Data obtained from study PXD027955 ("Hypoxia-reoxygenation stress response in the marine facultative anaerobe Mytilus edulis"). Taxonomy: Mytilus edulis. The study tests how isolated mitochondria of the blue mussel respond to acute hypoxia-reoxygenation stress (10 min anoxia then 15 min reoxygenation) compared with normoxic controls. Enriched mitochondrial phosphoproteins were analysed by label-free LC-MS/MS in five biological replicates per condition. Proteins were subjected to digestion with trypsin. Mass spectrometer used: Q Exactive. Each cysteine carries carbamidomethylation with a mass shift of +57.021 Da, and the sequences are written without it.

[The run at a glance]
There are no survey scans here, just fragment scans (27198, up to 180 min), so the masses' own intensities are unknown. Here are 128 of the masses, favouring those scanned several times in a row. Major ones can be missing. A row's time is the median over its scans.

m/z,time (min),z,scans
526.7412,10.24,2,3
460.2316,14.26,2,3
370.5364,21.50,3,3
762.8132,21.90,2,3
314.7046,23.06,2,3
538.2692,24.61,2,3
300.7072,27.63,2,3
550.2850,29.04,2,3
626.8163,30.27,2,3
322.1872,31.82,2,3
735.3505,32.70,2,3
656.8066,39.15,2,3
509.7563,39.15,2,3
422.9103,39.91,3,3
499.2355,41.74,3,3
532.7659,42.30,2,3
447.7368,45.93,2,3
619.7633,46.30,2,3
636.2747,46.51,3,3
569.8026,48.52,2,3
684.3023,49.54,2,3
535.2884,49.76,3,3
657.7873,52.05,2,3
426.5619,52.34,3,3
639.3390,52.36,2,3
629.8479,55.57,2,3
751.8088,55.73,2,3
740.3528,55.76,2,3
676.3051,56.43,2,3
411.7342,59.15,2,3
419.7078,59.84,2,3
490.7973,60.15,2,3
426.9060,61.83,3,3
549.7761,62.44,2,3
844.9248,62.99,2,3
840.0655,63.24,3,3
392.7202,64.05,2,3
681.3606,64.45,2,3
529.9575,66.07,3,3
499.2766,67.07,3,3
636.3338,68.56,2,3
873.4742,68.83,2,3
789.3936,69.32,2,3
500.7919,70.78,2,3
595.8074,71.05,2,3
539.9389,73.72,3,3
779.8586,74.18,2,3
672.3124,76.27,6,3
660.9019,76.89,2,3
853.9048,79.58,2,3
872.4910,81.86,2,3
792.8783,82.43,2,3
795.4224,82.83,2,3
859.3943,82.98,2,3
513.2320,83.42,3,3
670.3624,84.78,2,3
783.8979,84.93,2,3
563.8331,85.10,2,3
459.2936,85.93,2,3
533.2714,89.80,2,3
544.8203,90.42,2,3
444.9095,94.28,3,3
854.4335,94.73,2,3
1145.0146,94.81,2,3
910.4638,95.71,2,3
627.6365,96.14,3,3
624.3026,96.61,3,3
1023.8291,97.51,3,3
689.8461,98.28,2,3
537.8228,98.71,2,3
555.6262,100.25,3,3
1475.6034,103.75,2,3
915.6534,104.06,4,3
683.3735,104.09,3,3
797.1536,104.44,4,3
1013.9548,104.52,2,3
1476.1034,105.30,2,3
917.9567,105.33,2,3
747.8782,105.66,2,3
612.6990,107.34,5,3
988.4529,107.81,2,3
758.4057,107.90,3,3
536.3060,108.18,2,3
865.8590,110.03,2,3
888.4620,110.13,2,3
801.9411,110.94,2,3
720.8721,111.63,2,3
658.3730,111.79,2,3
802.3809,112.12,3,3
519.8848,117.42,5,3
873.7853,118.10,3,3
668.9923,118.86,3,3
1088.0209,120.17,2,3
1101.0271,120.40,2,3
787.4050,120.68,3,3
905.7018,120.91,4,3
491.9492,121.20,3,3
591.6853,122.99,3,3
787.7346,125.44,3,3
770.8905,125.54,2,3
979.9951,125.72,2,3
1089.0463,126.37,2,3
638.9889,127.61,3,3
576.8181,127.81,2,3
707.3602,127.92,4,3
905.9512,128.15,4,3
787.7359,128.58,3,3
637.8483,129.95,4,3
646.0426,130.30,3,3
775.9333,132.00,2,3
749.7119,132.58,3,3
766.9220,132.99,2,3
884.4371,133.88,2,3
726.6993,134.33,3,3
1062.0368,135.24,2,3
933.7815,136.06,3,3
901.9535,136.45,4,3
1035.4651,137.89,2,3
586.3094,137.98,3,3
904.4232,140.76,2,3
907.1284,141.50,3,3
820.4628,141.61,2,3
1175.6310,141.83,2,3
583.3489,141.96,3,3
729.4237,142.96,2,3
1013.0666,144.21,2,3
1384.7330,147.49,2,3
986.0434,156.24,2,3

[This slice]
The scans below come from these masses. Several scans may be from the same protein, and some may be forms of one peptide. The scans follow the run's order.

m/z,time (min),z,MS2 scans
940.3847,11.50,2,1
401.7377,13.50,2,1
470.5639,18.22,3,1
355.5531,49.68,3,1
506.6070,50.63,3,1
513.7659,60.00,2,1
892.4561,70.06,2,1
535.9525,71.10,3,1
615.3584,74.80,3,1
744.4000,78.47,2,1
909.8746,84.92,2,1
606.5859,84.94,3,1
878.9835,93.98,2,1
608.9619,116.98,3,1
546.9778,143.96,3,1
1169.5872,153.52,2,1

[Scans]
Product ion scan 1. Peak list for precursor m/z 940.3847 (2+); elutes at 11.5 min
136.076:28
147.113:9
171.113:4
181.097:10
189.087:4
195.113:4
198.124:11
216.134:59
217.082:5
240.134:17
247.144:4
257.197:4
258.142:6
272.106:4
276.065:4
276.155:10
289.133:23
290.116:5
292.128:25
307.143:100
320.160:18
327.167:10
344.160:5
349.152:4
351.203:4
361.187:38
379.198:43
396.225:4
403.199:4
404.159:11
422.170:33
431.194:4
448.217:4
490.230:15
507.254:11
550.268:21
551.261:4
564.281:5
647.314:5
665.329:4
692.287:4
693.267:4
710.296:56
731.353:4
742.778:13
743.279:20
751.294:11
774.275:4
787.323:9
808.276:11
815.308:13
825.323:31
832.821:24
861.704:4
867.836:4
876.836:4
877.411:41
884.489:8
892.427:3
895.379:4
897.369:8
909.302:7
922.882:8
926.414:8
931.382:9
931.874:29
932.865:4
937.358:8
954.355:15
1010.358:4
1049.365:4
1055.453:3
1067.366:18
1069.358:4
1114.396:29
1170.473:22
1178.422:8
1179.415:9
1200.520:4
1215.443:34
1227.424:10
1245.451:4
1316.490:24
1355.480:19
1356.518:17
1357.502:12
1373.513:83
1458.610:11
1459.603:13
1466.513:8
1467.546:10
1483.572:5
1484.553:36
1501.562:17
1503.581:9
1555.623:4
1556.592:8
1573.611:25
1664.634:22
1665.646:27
Assigned peaks: 147.113 [y1 +K]; 307.143 [y2 +C]; 422.170 [y3 +D]; 550.268 [y4 +K]; 710.296 [y5 +C]; 825.323 [y6 +D]; 1114.396 [y8 +CE]; 1215.443 [y9 +T]; 1316.490 [y10 +T]; 1373.513 [y11 +G]; 1501.562 [y12 +Q]; 751.294 [y12 2+]; 1664.634 [y13 +Y]; 832.821 [y13 2+]; 216.134 [b2 +SK]; 379.198 [b3 +Y]; 507.254 [b4 +Q]; 564.281 [b5 +G]; 665.329 [b6 +T]; 1055.453 [b9 +TCE]; 1170.473 [b10 +D]; 1458.610 [b12 +CK]; 1573.611 [b13 +D]; 787.323 [b13 2+]; 289.133 [y2-H2O]; 290.116 [y2-NH3]; 404.159 [y3-H2O]; 692.287 [y5-H2O]; 693.267 [y5-NH3]; 1483.572 [y12-H2O]; 1484.553 [y12-NH3]; 742.778 [y12-NH3 2+]; 198.124 [b2-H2O]; 361.187 [b3-H2O]; 490.230 [b4-NH3]; 647.314 [b6-H2O]; 1555.623 [b13-H2O]; 1556.592 [b13-NH3]; 351.203 [a3]; 931.382 [p-H2O 2+]; 931.874 [p-NH3 2+]; 276.065 [internal DC]; 292.128 [internal YQ]; 349.152 [internal YQG]; 136.076 [Y immonium]; 743.279 [y12-NH3 2+ M+1]; 1459.603 [b12 M+1]; 1665.646 [y13 M+1]
Candidate peptides:
- SKYQGTTCEDCKDCK (near certain, 99%)
Source protein: Integrin beta (MEDL_31257, A0A8S3S6M3)

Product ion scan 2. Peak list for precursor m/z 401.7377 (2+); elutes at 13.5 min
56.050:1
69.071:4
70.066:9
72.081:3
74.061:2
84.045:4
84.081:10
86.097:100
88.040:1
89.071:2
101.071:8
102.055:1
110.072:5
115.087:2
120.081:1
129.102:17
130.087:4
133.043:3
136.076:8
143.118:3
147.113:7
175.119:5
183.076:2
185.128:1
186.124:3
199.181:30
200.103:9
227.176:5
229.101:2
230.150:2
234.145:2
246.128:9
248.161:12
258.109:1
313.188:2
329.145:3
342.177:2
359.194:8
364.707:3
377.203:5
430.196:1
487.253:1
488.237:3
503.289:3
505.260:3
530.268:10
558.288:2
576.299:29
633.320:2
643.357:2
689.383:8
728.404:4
Assigned peaks: 147.113 [y1 +K]; 248.161 [y2 +T]; 377.203 [y3 +E]; 505.260 [y4 +Q]; 576.299 [y5 +A]; 689.383 [y6 +I]; 227.176 [b2 +II]; 129.102 [y1-H2O]; 130.087 [y1-NH3]; 230.150 [y2-H2O]; 359.194 [y3-H2O]; 487.253 [y4-H2O]; 488.237 [y4-NH3]; 558.288 [y5-H2O]; 199.181 [a2]; 185.128 [internal IA]; 200.103 [internal AQ]; 258.109 [internal QE]; 313.188 [internal IAQ]; 329.145 [internal AQE]; 430.196 [internal AQET]; 74.061 [T immonium]; 84.045 [E-H2O immonium]; 84.081 [K-NH3 immonium]; 86.097 [L/I immonium]; 101.071 [Q immonium]; 102.055 [E immonium]
Candidate peptides:
- IIAQETK (near certain, 99%)
Source protein: Integrin beta (MEDL_31257, A0A8S3S6M3)

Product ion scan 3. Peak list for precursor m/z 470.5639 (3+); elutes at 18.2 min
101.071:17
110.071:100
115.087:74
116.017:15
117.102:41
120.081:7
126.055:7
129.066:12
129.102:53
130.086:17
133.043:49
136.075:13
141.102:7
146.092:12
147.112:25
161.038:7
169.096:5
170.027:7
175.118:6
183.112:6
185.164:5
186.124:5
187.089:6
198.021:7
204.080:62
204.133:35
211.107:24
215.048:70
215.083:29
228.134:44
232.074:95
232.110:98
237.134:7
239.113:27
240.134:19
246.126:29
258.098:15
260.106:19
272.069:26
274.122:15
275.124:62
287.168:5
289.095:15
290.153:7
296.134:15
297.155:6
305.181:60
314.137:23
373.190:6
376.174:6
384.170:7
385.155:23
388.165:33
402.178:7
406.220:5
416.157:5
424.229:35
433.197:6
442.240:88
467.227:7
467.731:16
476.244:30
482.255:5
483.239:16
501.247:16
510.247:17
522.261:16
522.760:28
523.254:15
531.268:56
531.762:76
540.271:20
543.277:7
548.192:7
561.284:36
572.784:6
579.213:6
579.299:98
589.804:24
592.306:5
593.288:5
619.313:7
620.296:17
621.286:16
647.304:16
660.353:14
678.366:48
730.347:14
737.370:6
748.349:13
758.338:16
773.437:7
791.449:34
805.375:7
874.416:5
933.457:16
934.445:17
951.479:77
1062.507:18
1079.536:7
Assigned peaks: 147.112 [y1 +K]; 204.133 [y2 +G]; 305.181 [y3 +T]; 442.240 [y4 +H]; 579.299 [y5 +H]; 290.153 [y5 2+]; 678.366 [y6 +V]; 791.449 [y7 +L]; 951.479 [y8 +C]; 476.244 [y8 2+]; 1079.536 [y9 +Q]; 540.271 [y9 2+]; 589.804 [y10 2+ +V]; 232.074 [b2 +AC]; 129.102 [y1-H2O]; 130.086 [y1-NH3]; 186.124 [y2-H2O]; 287.168 [y3-H2O]; 424.229 [y4-H2O]; 561.284 [y5-H2O]; 660.353 [y6-H2O]; 773.437 [y7-H2O]; 934.445 [y8-NH3]; 467.731 [y8-NH3 2+]; 1062.507 [y9-NH3]; 531.268 [y9-H2O 2+]; 531.762 [y9-NH3 2+]; 204.080 [a2]; 228.134 [internal VQ]; 232.110 [internal CV-CO]; 237.134 [internal VH]; 239.113 [internal HT]; 246.126 [internal CL-CO]; 260.106 [internal CV]; 274.122 [internal CL]; 275.124 [internal HH]; 289.095 [internal QC]; 296.134 [internal HTG]; 373.190 [internal CLV]; 376.174 [internal HHT]; 388.165 [internal CVQ]; 402.178 [internal QCL]; 501.247 [internal VQCL]; 510.247 [internal CLVH]; 548.192 [internal CVQC]; 101.071 [Q immonium]; 110.071 [H immonium]; 133.043 [C(cam) immonium]
Candidate peptides:
- ACVQCLVHHTGK (near certain, 99%)
Source protein: Integrin beta (MEDL_31257, A0A8S3S6M3)

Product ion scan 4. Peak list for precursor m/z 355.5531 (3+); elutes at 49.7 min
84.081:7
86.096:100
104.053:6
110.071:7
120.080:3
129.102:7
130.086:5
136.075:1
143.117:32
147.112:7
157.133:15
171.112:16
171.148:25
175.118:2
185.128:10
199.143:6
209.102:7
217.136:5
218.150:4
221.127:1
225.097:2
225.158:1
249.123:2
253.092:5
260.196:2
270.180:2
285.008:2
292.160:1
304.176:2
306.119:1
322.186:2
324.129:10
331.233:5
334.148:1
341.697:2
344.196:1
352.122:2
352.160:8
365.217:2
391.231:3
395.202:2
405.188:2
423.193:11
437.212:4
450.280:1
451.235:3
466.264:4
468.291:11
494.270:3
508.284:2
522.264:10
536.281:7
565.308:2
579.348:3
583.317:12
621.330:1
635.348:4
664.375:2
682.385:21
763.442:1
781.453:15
Assigned peaks: 147.112 [y1 +K]; 260.196 [y2 +L]; 331.233 [y3 +A]; 468.291 [y4 +H]; 583.317 [y5 +D]; 292.160 [y5 2+]; 682.385 [y6 +V]; 341.697 [y6 2+]; 781.453 [y7 +V]; 391.231 [y7 2+]; 185.128 [b2 +IA]; 129.102 [y1-H2O]; 130.086 [y1-NH3]; 450.280 [y4-H2O]; 565.308 [y5-H2O]; 664.375 [y6-H2O]; 763.442 [y7-H2O]; 579.348 [b6-H2O]; 157.133 [a2]; 143.117 [internal AV-CO]; 171.112 [internal AV]; 171.148 [internal VV-CO]; 199.143 [internal VV]; 209.102 [internal HA]; 225.097 [internal DH-CO]; 253.092 [internal DH]; 270.180 [internal AVV]; 322.186 [internal HAL]; 324.129 [internal DHA]; 352.160 [internal VDH]; 437.212 [internal DHAL]; 84.081 [K-NH3 immonium]; 86.096 [L/I immonium]; 110.071 [H immonium]
Candidate peptides:
- IAVVVDHALK (near certain, 99%)
Source protein: Uncharacterized protein (MEDL_9730, A0A8S3QH11)

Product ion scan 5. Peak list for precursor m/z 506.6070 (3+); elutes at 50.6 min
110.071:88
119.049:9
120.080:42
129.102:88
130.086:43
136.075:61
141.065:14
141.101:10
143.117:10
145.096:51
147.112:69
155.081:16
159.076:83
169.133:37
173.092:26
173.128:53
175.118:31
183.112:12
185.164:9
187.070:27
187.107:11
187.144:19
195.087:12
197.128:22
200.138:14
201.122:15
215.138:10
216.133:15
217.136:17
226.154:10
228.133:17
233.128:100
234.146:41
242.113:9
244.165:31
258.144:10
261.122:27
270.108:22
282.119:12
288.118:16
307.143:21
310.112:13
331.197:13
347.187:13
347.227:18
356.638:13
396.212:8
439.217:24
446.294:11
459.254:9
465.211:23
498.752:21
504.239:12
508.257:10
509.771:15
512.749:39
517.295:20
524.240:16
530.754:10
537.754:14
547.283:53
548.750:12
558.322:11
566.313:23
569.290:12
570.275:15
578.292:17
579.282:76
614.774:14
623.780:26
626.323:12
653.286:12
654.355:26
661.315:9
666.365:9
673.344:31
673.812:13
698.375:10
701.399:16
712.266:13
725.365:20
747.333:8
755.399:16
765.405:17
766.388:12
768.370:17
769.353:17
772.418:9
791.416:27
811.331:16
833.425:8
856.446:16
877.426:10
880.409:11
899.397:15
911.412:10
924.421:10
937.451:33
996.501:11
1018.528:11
Assigned peaks: 147.112 [y1 +K]; 347.187 [y3 +AE]; 517.295 [y5 +GI]; 654.355 [y6 +H]; 791.416 [y7 +H]; 396.212 [y7 2+]; 1018.528 [y9 +NI]; 509.771 [y9 2+]; 566.313 [y10 2+ +L]; 666.365 [y12 2+ +TV]; 187.070 [b2 +DA]; 288.118 [b3 +T]; 129.102 [y1-H2O]; 130.086 [y1-NH3]; 258.144 [y2-H2O]; 270.108 [b3-H2O]; 159.076 [a2]; 110.071 [H immonium]
Candidate peptides:
- DATVLNIHHGIAEK (near certain, 99%)
Source protein: Uncharacterized protein (MEDL_27733, A0A8S3S6K8)

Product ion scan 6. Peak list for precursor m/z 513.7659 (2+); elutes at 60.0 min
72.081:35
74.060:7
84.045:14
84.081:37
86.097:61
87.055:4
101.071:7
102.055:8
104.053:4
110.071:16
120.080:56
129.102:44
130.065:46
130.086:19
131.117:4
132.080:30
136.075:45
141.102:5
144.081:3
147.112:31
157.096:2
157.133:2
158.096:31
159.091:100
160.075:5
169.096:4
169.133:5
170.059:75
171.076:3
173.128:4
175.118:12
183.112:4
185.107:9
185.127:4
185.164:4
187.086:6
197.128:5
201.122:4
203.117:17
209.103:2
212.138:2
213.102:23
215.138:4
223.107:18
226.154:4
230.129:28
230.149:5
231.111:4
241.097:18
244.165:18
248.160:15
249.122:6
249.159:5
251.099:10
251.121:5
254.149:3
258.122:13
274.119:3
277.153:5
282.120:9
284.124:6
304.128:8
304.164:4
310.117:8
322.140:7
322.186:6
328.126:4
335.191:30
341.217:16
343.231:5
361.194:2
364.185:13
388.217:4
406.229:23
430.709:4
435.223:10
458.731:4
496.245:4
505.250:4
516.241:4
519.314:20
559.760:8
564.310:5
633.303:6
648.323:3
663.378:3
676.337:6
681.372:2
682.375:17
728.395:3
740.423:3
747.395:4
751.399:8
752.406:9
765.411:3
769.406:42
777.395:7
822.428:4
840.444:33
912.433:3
Assigned peaks: 147.112 [y1 +K]; 248.160 [y2 +T]; 335.191 [y3 +S]; 406.229 [y4 +A]; 519.314 [y5 +L]; 682.375 [y6 +Y]; 769.406 [y7 +S]; 840.444 [y8 +A]; 258.122 [b2 +WA]; 129.102 [y1-H2O]; 130.086 [y1-NH3]; 230.149 [y2-H2O]; 388.217 [y4-H2O]; 751.399 [y7-H2O]; 822.428 [y8-H2O]; 230.129 [a2]; 505.250 [p-NH3 2+]; 304.128 [internal ASY-H2O]; 322.140 [internal ASY]; 364.185 [internal SYL]; 435.223 [internal ASYL]; 74.060 [T immonium]; 84.081 [K-NH3 immonium]; 86.097 [L/I immonium]; 136.075 [Y immonium]; 159.091 [W immonium]
Candidate peptides:
- WASYLASTK (near certain, 99%)
Source protein: Uncharacterized protein (MEDL_56163, A0A8S3UCR0)

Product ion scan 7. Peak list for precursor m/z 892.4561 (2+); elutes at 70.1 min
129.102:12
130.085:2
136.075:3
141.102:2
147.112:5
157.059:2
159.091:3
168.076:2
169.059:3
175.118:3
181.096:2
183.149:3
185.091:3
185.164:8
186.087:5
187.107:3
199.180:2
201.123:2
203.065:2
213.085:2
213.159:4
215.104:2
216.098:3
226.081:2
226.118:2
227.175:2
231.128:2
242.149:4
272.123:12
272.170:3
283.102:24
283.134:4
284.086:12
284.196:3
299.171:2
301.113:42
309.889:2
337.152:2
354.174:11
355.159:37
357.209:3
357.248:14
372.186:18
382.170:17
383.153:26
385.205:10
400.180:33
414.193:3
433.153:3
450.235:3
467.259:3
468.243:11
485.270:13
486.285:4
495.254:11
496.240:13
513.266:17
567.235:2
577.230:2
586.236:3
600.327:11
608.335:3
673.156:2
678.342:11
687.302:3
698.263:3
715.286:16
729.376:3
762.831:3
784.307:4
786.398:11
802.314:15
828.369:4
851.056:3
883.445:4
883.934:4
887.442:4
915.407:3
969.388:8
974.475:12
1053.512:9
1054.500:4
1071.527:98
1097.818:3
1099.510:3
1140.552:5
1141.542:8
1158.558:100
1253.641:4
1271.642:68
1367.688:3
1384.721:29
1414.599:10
Assigned peaks: 147.112 [y1 +K]; 357.248 [y3 +PI]; 486.285 [y4 +E]; 600.327 [y5 +N]; 729.376 [y6 +E]; 786.398 [y7 +G]; 887.442 [y8 +T]; 974.475 [y9 +S]; 1071.527 [y10 +P]; 1158.558 [y11 +S]; 1271.642 [y12 +I]; 1384.721 [y13 +I]; 186.087 [b2 +QG]; 301.113 [b3 +D]; 400.180 [b4 +V]; 513.266 [b5 +I]; 129.102 [y1-H2O]; 130.085 [y1-NH3]; 1053.512 [y10-H2O]; 1054.500 [y10-NH3]; 1140.552 [y11-H2O]; 1141.542 [y11-NH3]; 1253.641 [y12-H2O]; 1367.688 [y13-NH3]; 168.076 [b2-H2O]; 169.059 [b2-NH3]; 283.102 [b3-H2O]; 284.086 [b3-NH3]; 382.170 [b4-H2O]; 383.153 [b4-NH3]; 495.254 [b5-H2O]; 496.240 [b5-NH3]; 608.335 [b6-H2O]; 372.186 [a4]; 485.270 [a5]; 883.445 [p-H2O 2+]; 883.934 [p-NH3 2+]; 185.091 [internal SP]; 185.164 [internal VI-CO]; 199.180 [internal II-CO]; 201.123 [internal IS]; 213.159 [internal VI]; 227.175 [internal II]; 272.123 [internal GDV]; 385.205 [internal GDVI]
Candidate peptides:
- QGDVIISPSTGENEPIK (near certain, 99%)
Source protein: Inverted formin-2 (MEDL_12791, A0A8S3QS70)

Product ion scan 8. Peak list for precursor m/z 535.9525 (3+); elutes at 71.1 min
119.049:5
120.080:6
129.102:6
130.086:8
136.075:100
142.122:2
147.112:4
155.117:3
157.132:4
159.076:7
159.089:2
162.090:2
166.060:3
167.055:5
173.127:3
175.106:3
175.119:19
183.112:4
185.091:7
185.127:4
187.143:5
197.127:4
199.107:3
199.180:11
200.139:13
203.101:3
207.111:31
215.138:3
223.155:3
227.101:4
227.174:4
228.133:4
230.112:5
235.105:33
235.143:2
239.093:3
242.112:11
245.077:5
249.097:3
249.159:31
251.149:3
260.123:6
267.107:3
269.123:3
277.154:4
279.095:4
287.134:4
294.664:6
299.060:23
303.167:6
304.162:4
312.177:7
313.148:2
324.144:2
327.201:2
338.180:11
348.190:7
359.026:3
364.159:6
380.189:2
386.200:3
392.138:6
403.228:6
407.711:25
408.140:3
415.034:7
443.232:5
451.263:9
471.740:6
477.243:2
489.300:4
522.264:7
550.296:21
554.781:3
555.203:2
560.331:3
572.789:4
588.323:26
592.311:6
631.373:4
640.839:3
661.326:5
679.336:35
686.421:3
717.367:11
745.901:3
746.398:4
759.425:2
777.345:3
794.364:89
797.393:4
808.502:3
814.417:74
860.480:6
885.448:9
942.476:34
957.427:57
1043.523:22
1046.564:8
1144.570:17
Assigned peaks: 175.119 [y1 +R]; 338.180 [y2 +Y]; 451.263 [y3 +I]; 588.323 [y4 +H]; 294.664 [y4 2+]; 717.367 [y5 +E]; 814.417 [y6 +P]; 407.711 [y6 2+]; 885.448 [y7 +A]; 443.232 [y7 2+]; 942.476 [y8 +G]; 471.740 [y8 2+]; 1043.523 [y9 +T]; 522.264 [y9 2+]; 1144.570 [y10 +T]; 572.789 [y10 2+]; 235.105 [b2 +YA]; 348.190 [b3 +I]; 797.393 [y6-NH3]; 207.111 [a2]; 157.132 [internal AI-CO]; 159.076 [internal TG]; 175.106 [internal TT-CO]; 185.091 [internal TT-H2O]; 185.127 [internal AI]; 187.143 [internal LT-CO]; 197.127 [internal LT-H2O]; 199.107 [internal PE-CO]; 199.180 [internal IL-CO]; 203.101 [internal TT]; 215.138 [internal LT]; 223.155 [internal HI-CO]; 227.101 [internal PE]; 227.174 [internal IL]; 230.112 [internal TGA]; 242.112 [internal TTG-H2O]; 249.097 [internal EH-H2O]; 249.159 [internal IY-CO]; 251.149 [internal HI]; 260.123 [internal TTG]; 267.107 [internal EH]; 277.154 [internal IY]; 364.159 [internal PEH]; 380.189 [internal EHI]; 477.243 [internal PEHI]; 136.075 [Y immonium]
Candidate peptides:
- YAILTTGAPEHIYR picked at isotope +1 (near certain, 99%)
Source protein: Uncharacterized protein (MEDL_56163, A0A8S3UCR0)

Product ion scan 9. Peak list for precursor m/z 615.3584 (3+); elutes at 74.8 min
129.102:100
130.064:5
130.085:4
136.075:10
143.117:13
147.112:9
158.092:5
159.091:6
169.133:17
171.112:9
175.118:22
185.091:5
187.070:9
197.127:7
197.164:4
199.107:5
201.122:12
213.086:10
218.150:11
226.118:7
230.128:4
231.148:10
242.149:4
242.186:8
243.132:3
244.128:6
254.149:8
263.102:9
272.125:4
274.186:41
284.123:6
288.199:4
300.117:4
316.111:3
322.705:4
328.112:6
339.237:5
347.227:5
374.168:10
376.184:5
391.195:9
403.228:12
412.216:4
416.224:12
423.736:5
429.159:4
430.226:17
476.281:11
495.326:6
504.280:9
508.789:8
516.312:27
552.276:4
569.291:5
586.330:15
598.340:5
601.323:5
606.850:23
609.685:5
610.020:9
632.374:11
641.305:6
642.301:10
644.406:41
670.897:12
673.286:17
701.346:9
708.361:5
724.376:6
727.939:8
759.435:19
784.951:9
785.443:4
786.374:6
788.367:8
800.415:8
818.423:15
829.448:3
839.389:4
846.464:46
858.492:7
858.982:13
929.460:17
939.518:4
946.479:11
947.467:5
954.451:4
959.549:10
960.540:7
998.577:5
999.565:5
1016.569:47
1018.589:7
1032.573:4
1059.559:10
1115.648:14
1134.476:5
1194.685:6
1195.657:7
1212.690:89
Assigned peaks: 175.118 [y1 +R]; 274.186 [y2 +V]; 403.228 [y3 +E]; 516.312 [y4 +L]; 644.406 [y5 +K]; 322.705 [y5 2+]; 759.435 [y6 +D]; 846.464 [y7 +S]; 423.736 [y7 2+]; 959.549 [y8 +L]; 1016.569 [y9 +G]; 508.789 [y9 2+]; 1212.690 [y11 +PV]; 606.850 [y11 2+]; 670.897 [y12 2+ +K]; 784.951 [y14 2+ +DI]; 858.492 [y15 2+ +F]; 391.195 [b3 +KFD]; 504.280 [b4 +I]; 632.374 [b5 +K]; 158.092 [y1-NH3]; 1194.685 [y11-H2O]; 1195.657 [y11-NH3]; 598.340 [y11-NH3 2+]; 374.168 [b3-NH3]; 244.128 [b4-NH3 2+]; 476.281 [a4]; 609.685 [p-NH3 3+]; 143.117 [internal GL-CO]; 169.133 [internal PV-CO]; 171.112 [internal GL]; 197.127 [internal PV]; 201.122 [internal LS]; 242.186 [internal IK]; 243.132 [internal LE]; 254.149 [internal PVG]; 263.102 [internal FD]; 339.237 [internal IKP]; 376.184 [internal FDI]; 569.291 [internal PVGLSD]; 610.020 [p-NH3 3+ M+1]
Candidate peptides:
- KFDIKPVGLSDKLEVR (near certain, 99%)
Source protein: Integrin beta (MEDL_31257, A0A8S3S6M3)

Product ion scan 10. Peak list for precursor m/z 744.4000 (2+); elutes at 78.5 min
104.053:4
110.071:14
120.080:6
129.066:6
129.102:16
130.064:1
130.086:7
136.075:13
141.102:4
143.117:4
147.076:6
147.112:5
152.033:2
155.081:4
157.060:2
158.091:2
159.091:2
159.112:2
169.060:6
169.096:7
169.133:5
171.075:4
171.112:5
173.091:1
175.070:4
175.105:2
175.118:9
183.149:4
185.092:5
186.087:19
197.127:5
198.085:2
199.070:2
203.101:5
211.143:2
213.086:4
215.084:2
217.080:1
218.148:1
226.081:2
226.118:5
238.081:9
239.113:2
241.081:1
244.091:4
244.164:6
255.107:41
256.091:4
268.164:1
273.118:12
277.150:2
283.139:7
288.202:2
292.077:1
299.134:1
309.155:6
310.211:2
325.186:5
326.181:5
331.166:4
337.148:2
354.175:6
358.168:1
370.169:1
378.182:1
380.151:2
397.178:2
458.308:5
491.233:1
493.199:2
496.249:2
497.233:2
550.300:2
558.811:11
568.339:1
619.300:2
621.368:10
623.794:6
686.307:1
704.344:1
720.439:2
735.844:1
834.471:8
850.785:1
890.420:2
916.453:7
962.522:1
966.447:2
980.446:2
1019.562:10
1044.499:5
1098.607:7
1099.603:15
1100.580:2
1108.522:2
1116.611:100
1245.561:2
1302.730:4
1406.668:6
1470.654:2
Assigned peaks: 175.118 [y1 +R]; 288.202 [y2 +L]; 458.308 [y4 +GI]; 621.368 [y5 +Y]; 720.439 [y6 +V]; 834.471 [y7 +N]; 1019.562 [y9 +GQ]; 1116.611 [y10 +P]; 558.811 [y10 2+]; 186.087 [b2 +GQ]; 273.118 [b3 +S]; 550.300 [y10-NH3 2+]; 169.060 [b2-NH3]; 255.107 [b3-H2O]; 256.091 [b3-NH3]; 354.175 [b4-H2O]; 158.091 [a2]; 143.117 [internal GI-CO]; 155.081 [internal PG]; 169.133 [internal VP-CO]; 171.112 [internal GI]; 197.127 [internal VP]; 283.139 [internal PGQ]; 496.249 [internal PGQNV]; 136.075 [Y immonium]
Candidate peptides:
- GQSVPGQNVYGILR (near certain, 99%)
Source protein: GPI-anchor transamidase component GPAA1 (MEDL_29747, A0A8S3S402)

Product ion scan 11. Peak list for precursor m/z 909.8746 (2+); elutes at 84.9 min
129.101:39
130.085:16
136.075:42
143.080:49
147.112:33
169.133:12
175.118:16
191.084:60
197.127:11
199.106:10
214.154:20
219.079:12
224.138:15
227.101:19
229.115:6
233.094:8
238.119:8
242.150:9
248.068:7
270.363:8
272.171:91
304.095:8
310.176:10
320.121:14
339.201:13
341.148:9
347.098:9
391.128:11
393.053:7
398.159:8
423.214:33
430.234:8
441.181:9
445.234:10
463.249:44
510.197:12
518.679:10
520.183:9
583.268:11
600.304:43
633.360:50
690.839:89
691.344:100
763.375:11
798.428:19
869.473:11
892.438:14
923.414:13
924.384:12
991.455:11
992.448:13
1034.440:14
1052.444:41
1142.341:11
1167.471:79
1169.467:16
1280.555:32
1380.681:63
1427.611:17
Assigned peaks: 147.112 [y1 +K]; 463.249 [y5]; 600.304 [y6 +H]; 763.375 [y7 +Y]; 923.414 [y8 +C]; 1052.444 [y9 +E]; 1167.471 [y10 +D]; 1280.555 [y11 +L]; 1427.611 [y12 +F]; 219.079 [b2 +SM]; 391.128 [b4 +GD]; 129.101 [y1-H2O]; 130.085 [y1-NH3]; 445.234 [y5-H2O]; 1034.440 [y9-H2O]; 520.183 [b5-H2O]; 191.084 [a2]; 304.095 [internal MGD]; 320.121 [internal GDF]; 136.075 [Y immonium]
Candidate peptides:
- SMGDFLDECYHGTSAK picked at isotope +1 (near certain, 99%)
Source protein: Uncharacterized protein (MEDL_56163, A0A8S3UCR0)

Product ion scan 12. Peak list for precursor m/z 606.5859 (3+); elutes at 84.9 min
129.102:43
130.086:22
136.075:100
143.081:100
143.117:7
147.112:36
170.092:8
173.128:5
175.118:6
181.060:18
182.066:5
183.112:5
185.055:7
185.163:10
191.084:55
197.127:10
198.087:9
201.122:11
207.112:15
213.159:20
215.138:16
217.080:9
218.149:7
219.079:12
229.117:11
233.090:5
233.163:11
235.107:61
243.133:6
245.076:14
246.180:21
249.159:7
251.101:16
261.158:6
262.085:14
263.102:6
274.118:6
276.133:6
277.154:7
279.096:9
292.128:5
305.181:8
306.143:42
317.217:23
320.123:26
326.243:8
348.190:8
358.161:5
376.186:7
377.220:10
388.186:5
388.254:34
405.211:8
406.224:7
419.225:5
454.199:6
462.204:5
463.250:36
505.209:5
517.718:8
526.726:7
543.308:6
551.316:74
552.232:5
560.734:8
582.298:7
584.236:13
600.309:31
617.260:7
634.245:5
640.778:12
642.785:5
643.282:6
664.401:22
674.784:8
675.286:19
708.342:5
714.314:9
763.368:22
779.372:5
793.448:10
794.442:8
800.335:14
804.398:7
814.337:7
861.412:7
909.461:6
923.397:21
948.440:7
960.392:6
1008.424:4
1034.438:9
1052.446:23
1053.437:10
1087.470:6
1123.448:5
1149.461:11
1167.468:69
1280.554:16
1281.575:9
Assigned peaks: 147.112 [y1 +K]; 218.149 [y2 +A]; 305.181 [y3 +S]; 406.224 [y4 +T]; 463.250 [y5 +G]; 600.309 [y6 +H]; 763.368 [y7 +Y]; 923.397 [y8 +C]; 462.204 [y8 2+]; 1052.446 [y9 +E]; 526.726 [y9 2+]; 1167.468 [y10 +D]; 584.236 [y10 2+]; 1280.554 [y11 +L]; 640.778 [y11 2+]; 714.314 [y12 2+ +F]; 800.335 [y14 2+ +GD]; 219.079 [b2 +SM]; 129.102 [y1-H2O]; 130.086 [y1-NH3]; 201.122 [y2-NH3]; 582.298 [y6-H2O]; 1034.438 [y9-H2O]; 517.718 [y9-H2O 2+]; 1149.461 [y10-H2O]; 191.084 [a2]; 320.123 [internal GDF]; 358.161 [internal LDE]; 376.186 [internal DFL]; 136.075 [Y immonium]
Candidate peptides:
- SMGDFLDECYHGTSAK (near certain, 99%)
Source protein: Uncharacterized protein (MEDL_56163, A0A8S3UCR0)

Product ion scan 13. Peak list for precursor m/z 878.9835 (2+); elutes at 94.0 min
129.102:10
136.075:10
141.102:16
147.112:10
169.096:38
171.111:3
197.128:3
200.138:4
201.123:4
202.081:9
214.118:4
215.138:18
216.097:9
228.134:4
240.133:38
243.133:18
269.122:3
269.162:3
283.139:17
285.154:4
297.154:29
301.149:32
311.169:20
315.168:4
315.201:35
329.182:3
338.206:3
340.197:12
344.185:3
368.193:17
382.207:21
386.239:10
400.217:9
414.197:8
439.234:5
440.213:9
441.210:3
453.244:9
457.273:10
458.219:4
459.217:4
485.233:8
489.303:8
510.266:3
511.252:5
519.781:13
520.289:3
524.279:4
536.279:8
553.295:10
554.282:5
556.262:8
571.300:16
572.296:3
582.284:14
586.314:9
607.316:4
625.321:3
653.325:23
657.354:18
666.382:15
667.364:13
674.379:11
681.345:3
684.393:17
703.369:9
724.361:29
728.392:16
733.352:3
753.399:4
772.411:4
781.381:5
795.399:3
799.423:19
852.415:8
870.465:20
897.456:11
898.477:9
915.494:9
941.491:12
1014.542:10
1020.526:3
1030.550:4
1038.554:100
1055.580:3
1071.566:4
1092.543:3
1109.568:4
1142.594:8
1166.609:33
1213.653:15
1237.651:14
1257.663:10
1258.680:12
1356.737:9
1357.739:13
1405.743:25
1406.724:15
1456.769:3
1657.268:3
Assigned peaks: 147.112 [y1 +K]; 489.303 [y4 +TQL]; 674.379 [y6 +GQ]; 1030.550 [y9 +DQI]; 1257.663 [y11 +NL]; 1356.737 [y12 +V]; 202.081 [b2 +NS]; 301.149 [b3 +V]; 400.217 [b4 +V]; 129.102 [y1-H2O]; 657.354 [y6-NH3]; 283.139 [b3-H2O]; 382.207 [b4-H2O]; 1357.739 [y12 M+1]
Candidate peptides:
- NSVVVNLDQIGQTQLK picked at isotope +1 (very likely, 90%)
Source protein: Uncharacterized protein (MEDL_27733, A0A8S3S6K8)

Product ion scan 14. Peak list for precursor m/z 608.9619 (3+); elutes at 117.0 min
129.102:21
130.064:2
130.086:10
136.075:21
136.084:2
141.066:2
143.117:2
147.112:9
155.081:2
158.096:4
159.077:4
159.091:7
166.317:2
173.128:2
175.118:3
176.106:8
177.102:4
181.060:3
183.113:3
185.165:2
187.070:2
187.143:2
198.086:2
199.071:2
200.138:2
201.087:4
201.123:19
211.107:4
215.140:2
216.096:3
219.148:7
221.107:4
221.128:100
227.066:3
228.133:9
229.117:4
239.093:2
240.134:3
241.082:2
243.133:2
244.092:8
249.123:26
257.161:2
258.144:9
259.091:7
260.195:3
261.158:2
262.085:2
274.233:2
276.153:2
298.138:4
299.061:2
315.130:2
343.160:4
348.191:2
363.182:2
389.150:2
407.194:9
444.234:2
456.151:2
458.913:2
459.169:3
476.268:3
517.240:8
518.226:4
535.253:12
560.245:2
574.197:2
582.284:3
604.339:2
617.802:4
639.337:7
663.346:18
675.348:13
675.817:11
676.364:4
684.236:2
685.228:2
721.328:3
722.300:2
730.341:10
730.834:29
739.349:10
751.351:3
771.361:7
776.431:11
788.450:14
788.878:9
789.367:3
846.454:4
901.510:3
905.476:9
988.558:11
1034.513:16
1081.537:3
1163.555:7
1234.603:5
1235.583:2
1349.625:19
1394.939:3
Assigned peaks: 147.112 [y1 +K]; 276.153 [y2 +E]; 407.194 [y3 +M]; 535.253 [y4 +Q]; 663.346 [y5 +K]; 776.431 [y6 +I]; 905.476 [y7 +E]; 1034.513 [y8 +E]; 1163.555 [y9 +E]; 582.284 [y9 2+]; 1234.603 [y10 +A]; 617.802 [y10 2+]; 1349.625 [y11 +D]; 739.349 [y12 2+ +Q]; 788.878 [y13 2+ +V]; 249.123 [b2 +TF]; 348.191 [b3 +V]; 129.102 [y1-H2O]; 130.086 [y1-NH3]; 258.144 [y2-H2O]; 517.240 [y4-H2O]; 518.226 [y4-NH3]; 444.234 [y7-H2O 2+]; 730.341 [y12-H2O 2+]; 730.834 [y12-NH3 2+]; 221.128 [a2]; 159.077 [internal DA-CO]; 187.070 [internal DA]; 200.138 [internal VQ-CO]; 201.087 [internal AE]; 215.140 [internal EI-CO]; 216.096 [internal QD-CO]; 228.133 [internal VQ]; 241.082 [internal EE-H2O]; 243.133 [internal EI]; 244.092 [internal QD]; 257.161 [internal KQ]; 259.091 [internal EE]; 315.130 [internal QDA]; 343.160 [internal VQD]; 389.150 [internal QME]; 459.169 [internal AEEE]
Candidate peptides:
- TFVQDAEEEIKQMEK (near certain, 99%)
Source protein: Inverted formin-2 (MEDL_12791, A0A8S3QS70)

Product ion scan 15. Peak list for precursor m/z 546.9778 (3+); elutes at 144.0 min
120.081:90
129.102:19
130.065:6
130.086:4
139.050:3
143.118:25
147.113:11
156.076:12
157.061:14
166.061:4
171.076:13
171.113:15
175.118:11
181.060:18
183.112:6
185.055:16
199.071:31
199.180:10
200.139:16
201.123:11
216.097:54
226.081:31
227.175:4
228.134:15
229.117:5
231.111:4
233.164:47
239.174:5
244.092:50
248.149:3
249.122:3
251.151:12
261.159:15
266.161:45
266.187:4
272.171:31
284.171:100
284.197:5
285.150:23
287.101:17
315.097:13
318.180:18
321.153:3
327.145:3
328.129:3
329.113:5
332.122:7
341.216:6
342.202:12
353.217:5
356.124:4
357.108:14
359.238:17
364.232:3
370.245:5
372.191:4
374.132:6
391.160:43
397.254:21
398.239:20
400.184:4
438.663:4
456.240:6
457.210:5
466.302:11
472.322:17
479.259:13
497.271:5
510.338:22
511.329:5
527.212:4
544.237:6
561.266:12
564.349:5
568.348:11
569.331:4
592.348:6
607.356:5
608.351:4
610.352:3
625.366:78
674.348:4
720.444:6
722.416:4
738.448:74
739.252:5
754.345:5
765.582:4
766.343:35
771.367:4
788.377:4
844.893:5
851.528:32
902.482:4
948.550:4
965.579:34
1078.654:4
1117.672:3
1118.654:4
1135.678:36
Assigned peaks: 147.113 [y1 +K]; 284.171 [y2 +H]; 397.254 [y3 +I]; 510.338 [y4 +L]; 625.366 [y5 +D]; 738.448 [y6 +L]; 851.528 [y7 +L]; 965.579 [y8 +N]; 1078.654 [y9 +L]; 1135.678 [y10 +G]; 568.348 [y10 2+]; 244.092 [b2 +NE]; 391.160 [b3 +F]; 561.266 [b5 +IG]; 674.348 [b6 +L]; 129.102 [y1-H2O]; 130.086 [y1-NH3]; 266.161 [y2-H2O]; 607.356 [y5-H2O]; 720.444 [y6-H2O]; 948.550 [y8-NH3]; 1117.672 [y10-H2O]; 1118.654 [y10-NH3]; 226.081 [b2-H2O]; 374.132 [b3-NH3]; 544.237 [b5-NH3]; 771.367 [b7-NH3]; 216.097 [a2]; 143.118 [internal IG-CO]; 171.113 [internal IG]; 199.180 [internal LL-CO]; 200.139 [internal LN-CO]; 201.123 [internal LD-CO]; 227.175 [internal LL]; 228.134 [internal LN]; 229.117 [internal LD]; 233.164 [internal FI-CO]; 251.151 [internal IH]; 261.159 [internal FI]; 284.197 [internal IGL]; 318.180 [internal FIG]; 341.216 [internal LNL]; 342.202 [internal LLD]; 364.232 [internal LIH]; 398.239 [internal IGLN]; 456.240 [internal NLLD]; 479.259 [internal DLIH]; 120.081 [F immonium]
Candidate peptides:
- NEFIGLNLLDLIHK (near certain, 99%)
Source protein: Inverted formin-2 (MEDL_12791, A0A8S3QS70)

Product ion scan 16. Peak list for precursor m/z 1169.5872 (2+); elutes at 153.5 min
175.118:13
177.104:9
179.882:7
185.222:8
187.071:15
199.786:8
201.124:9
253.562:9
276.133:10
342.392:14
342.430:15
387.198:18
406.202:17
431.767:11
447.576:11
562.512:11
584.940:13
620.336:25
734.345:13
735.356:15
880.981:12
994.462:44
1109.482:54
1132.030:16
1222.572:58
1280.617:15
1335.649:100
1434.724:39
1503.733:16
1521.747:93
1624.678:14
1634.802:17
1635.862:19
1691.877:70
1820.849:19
Assigned peaks: 175.118 [y1 +R]; 406.202 [y4 +SSG]; 620.336 [y6 +TL]; 735.356 [y7 +D]; 994.462 [y9 +CV]; 1109.482 [y10 +D]; 1222.572 [y11 +L]; 1335.649 [y12 +L]; 1434.724 [y13 +V]; 1521.747 [y14 +S]; 1634.802 [y15 +L]; 1691.877 [y16 +G]; 1503.733 [y14-H2O]; 177.104 [a2]; 187.071 [internal EG]; 201.124 [internal LS]
Candidate peptides:
- GFLEAEGLSVLLDCVDTLSSGR (near certain, 99%)
Source protein: Inverted formin-2 (MEDL_12791, A0A8S3QS70)

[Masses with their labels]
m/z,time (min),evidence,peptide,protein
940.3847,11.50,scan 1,SKYQGTTCEDCKDCK,Integrin beta (A0A8S3S6M3)
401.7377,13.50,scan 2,IIAQETK,Integrin beta (A0A8S3S6M3)
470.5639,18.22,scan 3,ACVQCLVHHTGK,Integrin beta (A0A8S3S6M3)
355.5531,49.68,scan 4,IAVVVDHALK,Uncharacterized protein (A0A8S3QH11)
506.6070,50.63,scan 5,DATVLNIHHGIAEK,Uncharacterized protein (A0A8S3S6K8)
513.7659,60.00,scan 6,WASYLASTK,Uncharacterized protein (A0A8S3UCR0)
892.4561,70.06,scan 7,QGDVIISPSTGENEPIK,Inverted formin-2 (A0A8S3QS70)
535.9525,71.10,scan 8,YAILTTGAPEHIYR picked at isotope +1,Uncharacterized protein (A0A8S3UCR0)
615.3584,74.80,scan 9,KFDIKPVGLSDKLEVR,Integrin beta (A0A8S3S6M3)
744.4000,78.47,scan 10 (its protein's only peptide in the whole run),GQSVPGQNVYGILR,GPI-anchor transamidase component GPAA1 (A0A8S3S402) (rests on one peptide)
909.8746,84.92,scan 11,SMGDFLDECYHGTSAK picked at isotope +1,Uncharacterized protein (A0A8S3UCR0)
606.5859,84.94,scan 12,SMGDFLDECYHGTSAK,Uncharacterized protein (A0A8S3UCR0)
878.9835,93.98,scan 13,NSVVVNLDQIGQTQLK picked at isotope +1,Uncharacterized protein (A0A8S3S6K8)
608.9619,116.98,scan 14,TFVQDAEEEIKQMEK,Inverted formin-2 (A0A8S3QS70)
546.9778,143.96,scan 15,NEFIGLNLLDLIHK,Inverted formin-2 (A0A8S3QS70)
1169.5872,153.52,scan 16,GFLEAEGLSVLLDCVDTLSSGR,Inverted formin-2 (A0A8S3QS70)

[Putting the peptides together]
- Scans 1, 2, 3 and 9: 4 peptides of Integrin beta (MEDL_31257, A0A8S3S6M3). These scans cover residues 178-193, 369-383, 391-402 and 453-459 of its 536 residues.
- Scans 5 and 13: 2 peptides of Uncharacterized protein (MEDL_27733, A0A8S3S6K8). These scans cover residues 137-150 and 193-208 of its 465 residues.
- Scans 6, 8, 11 and 12: 3 peptides of Uncharacterized protein (MEDL_56163, A0A8S3UCR0). These scans cover residues 123-136, 557-565 and 747-762 of its 782 residues.
- Scans 7, 14, 15 and 16: 4 peptides of Inverted formin-2 (MEDL_12791, A0A8S3QS70). These scans cover residues 80-101, 232-245, 383-399 and 949-963 of its 974 residues.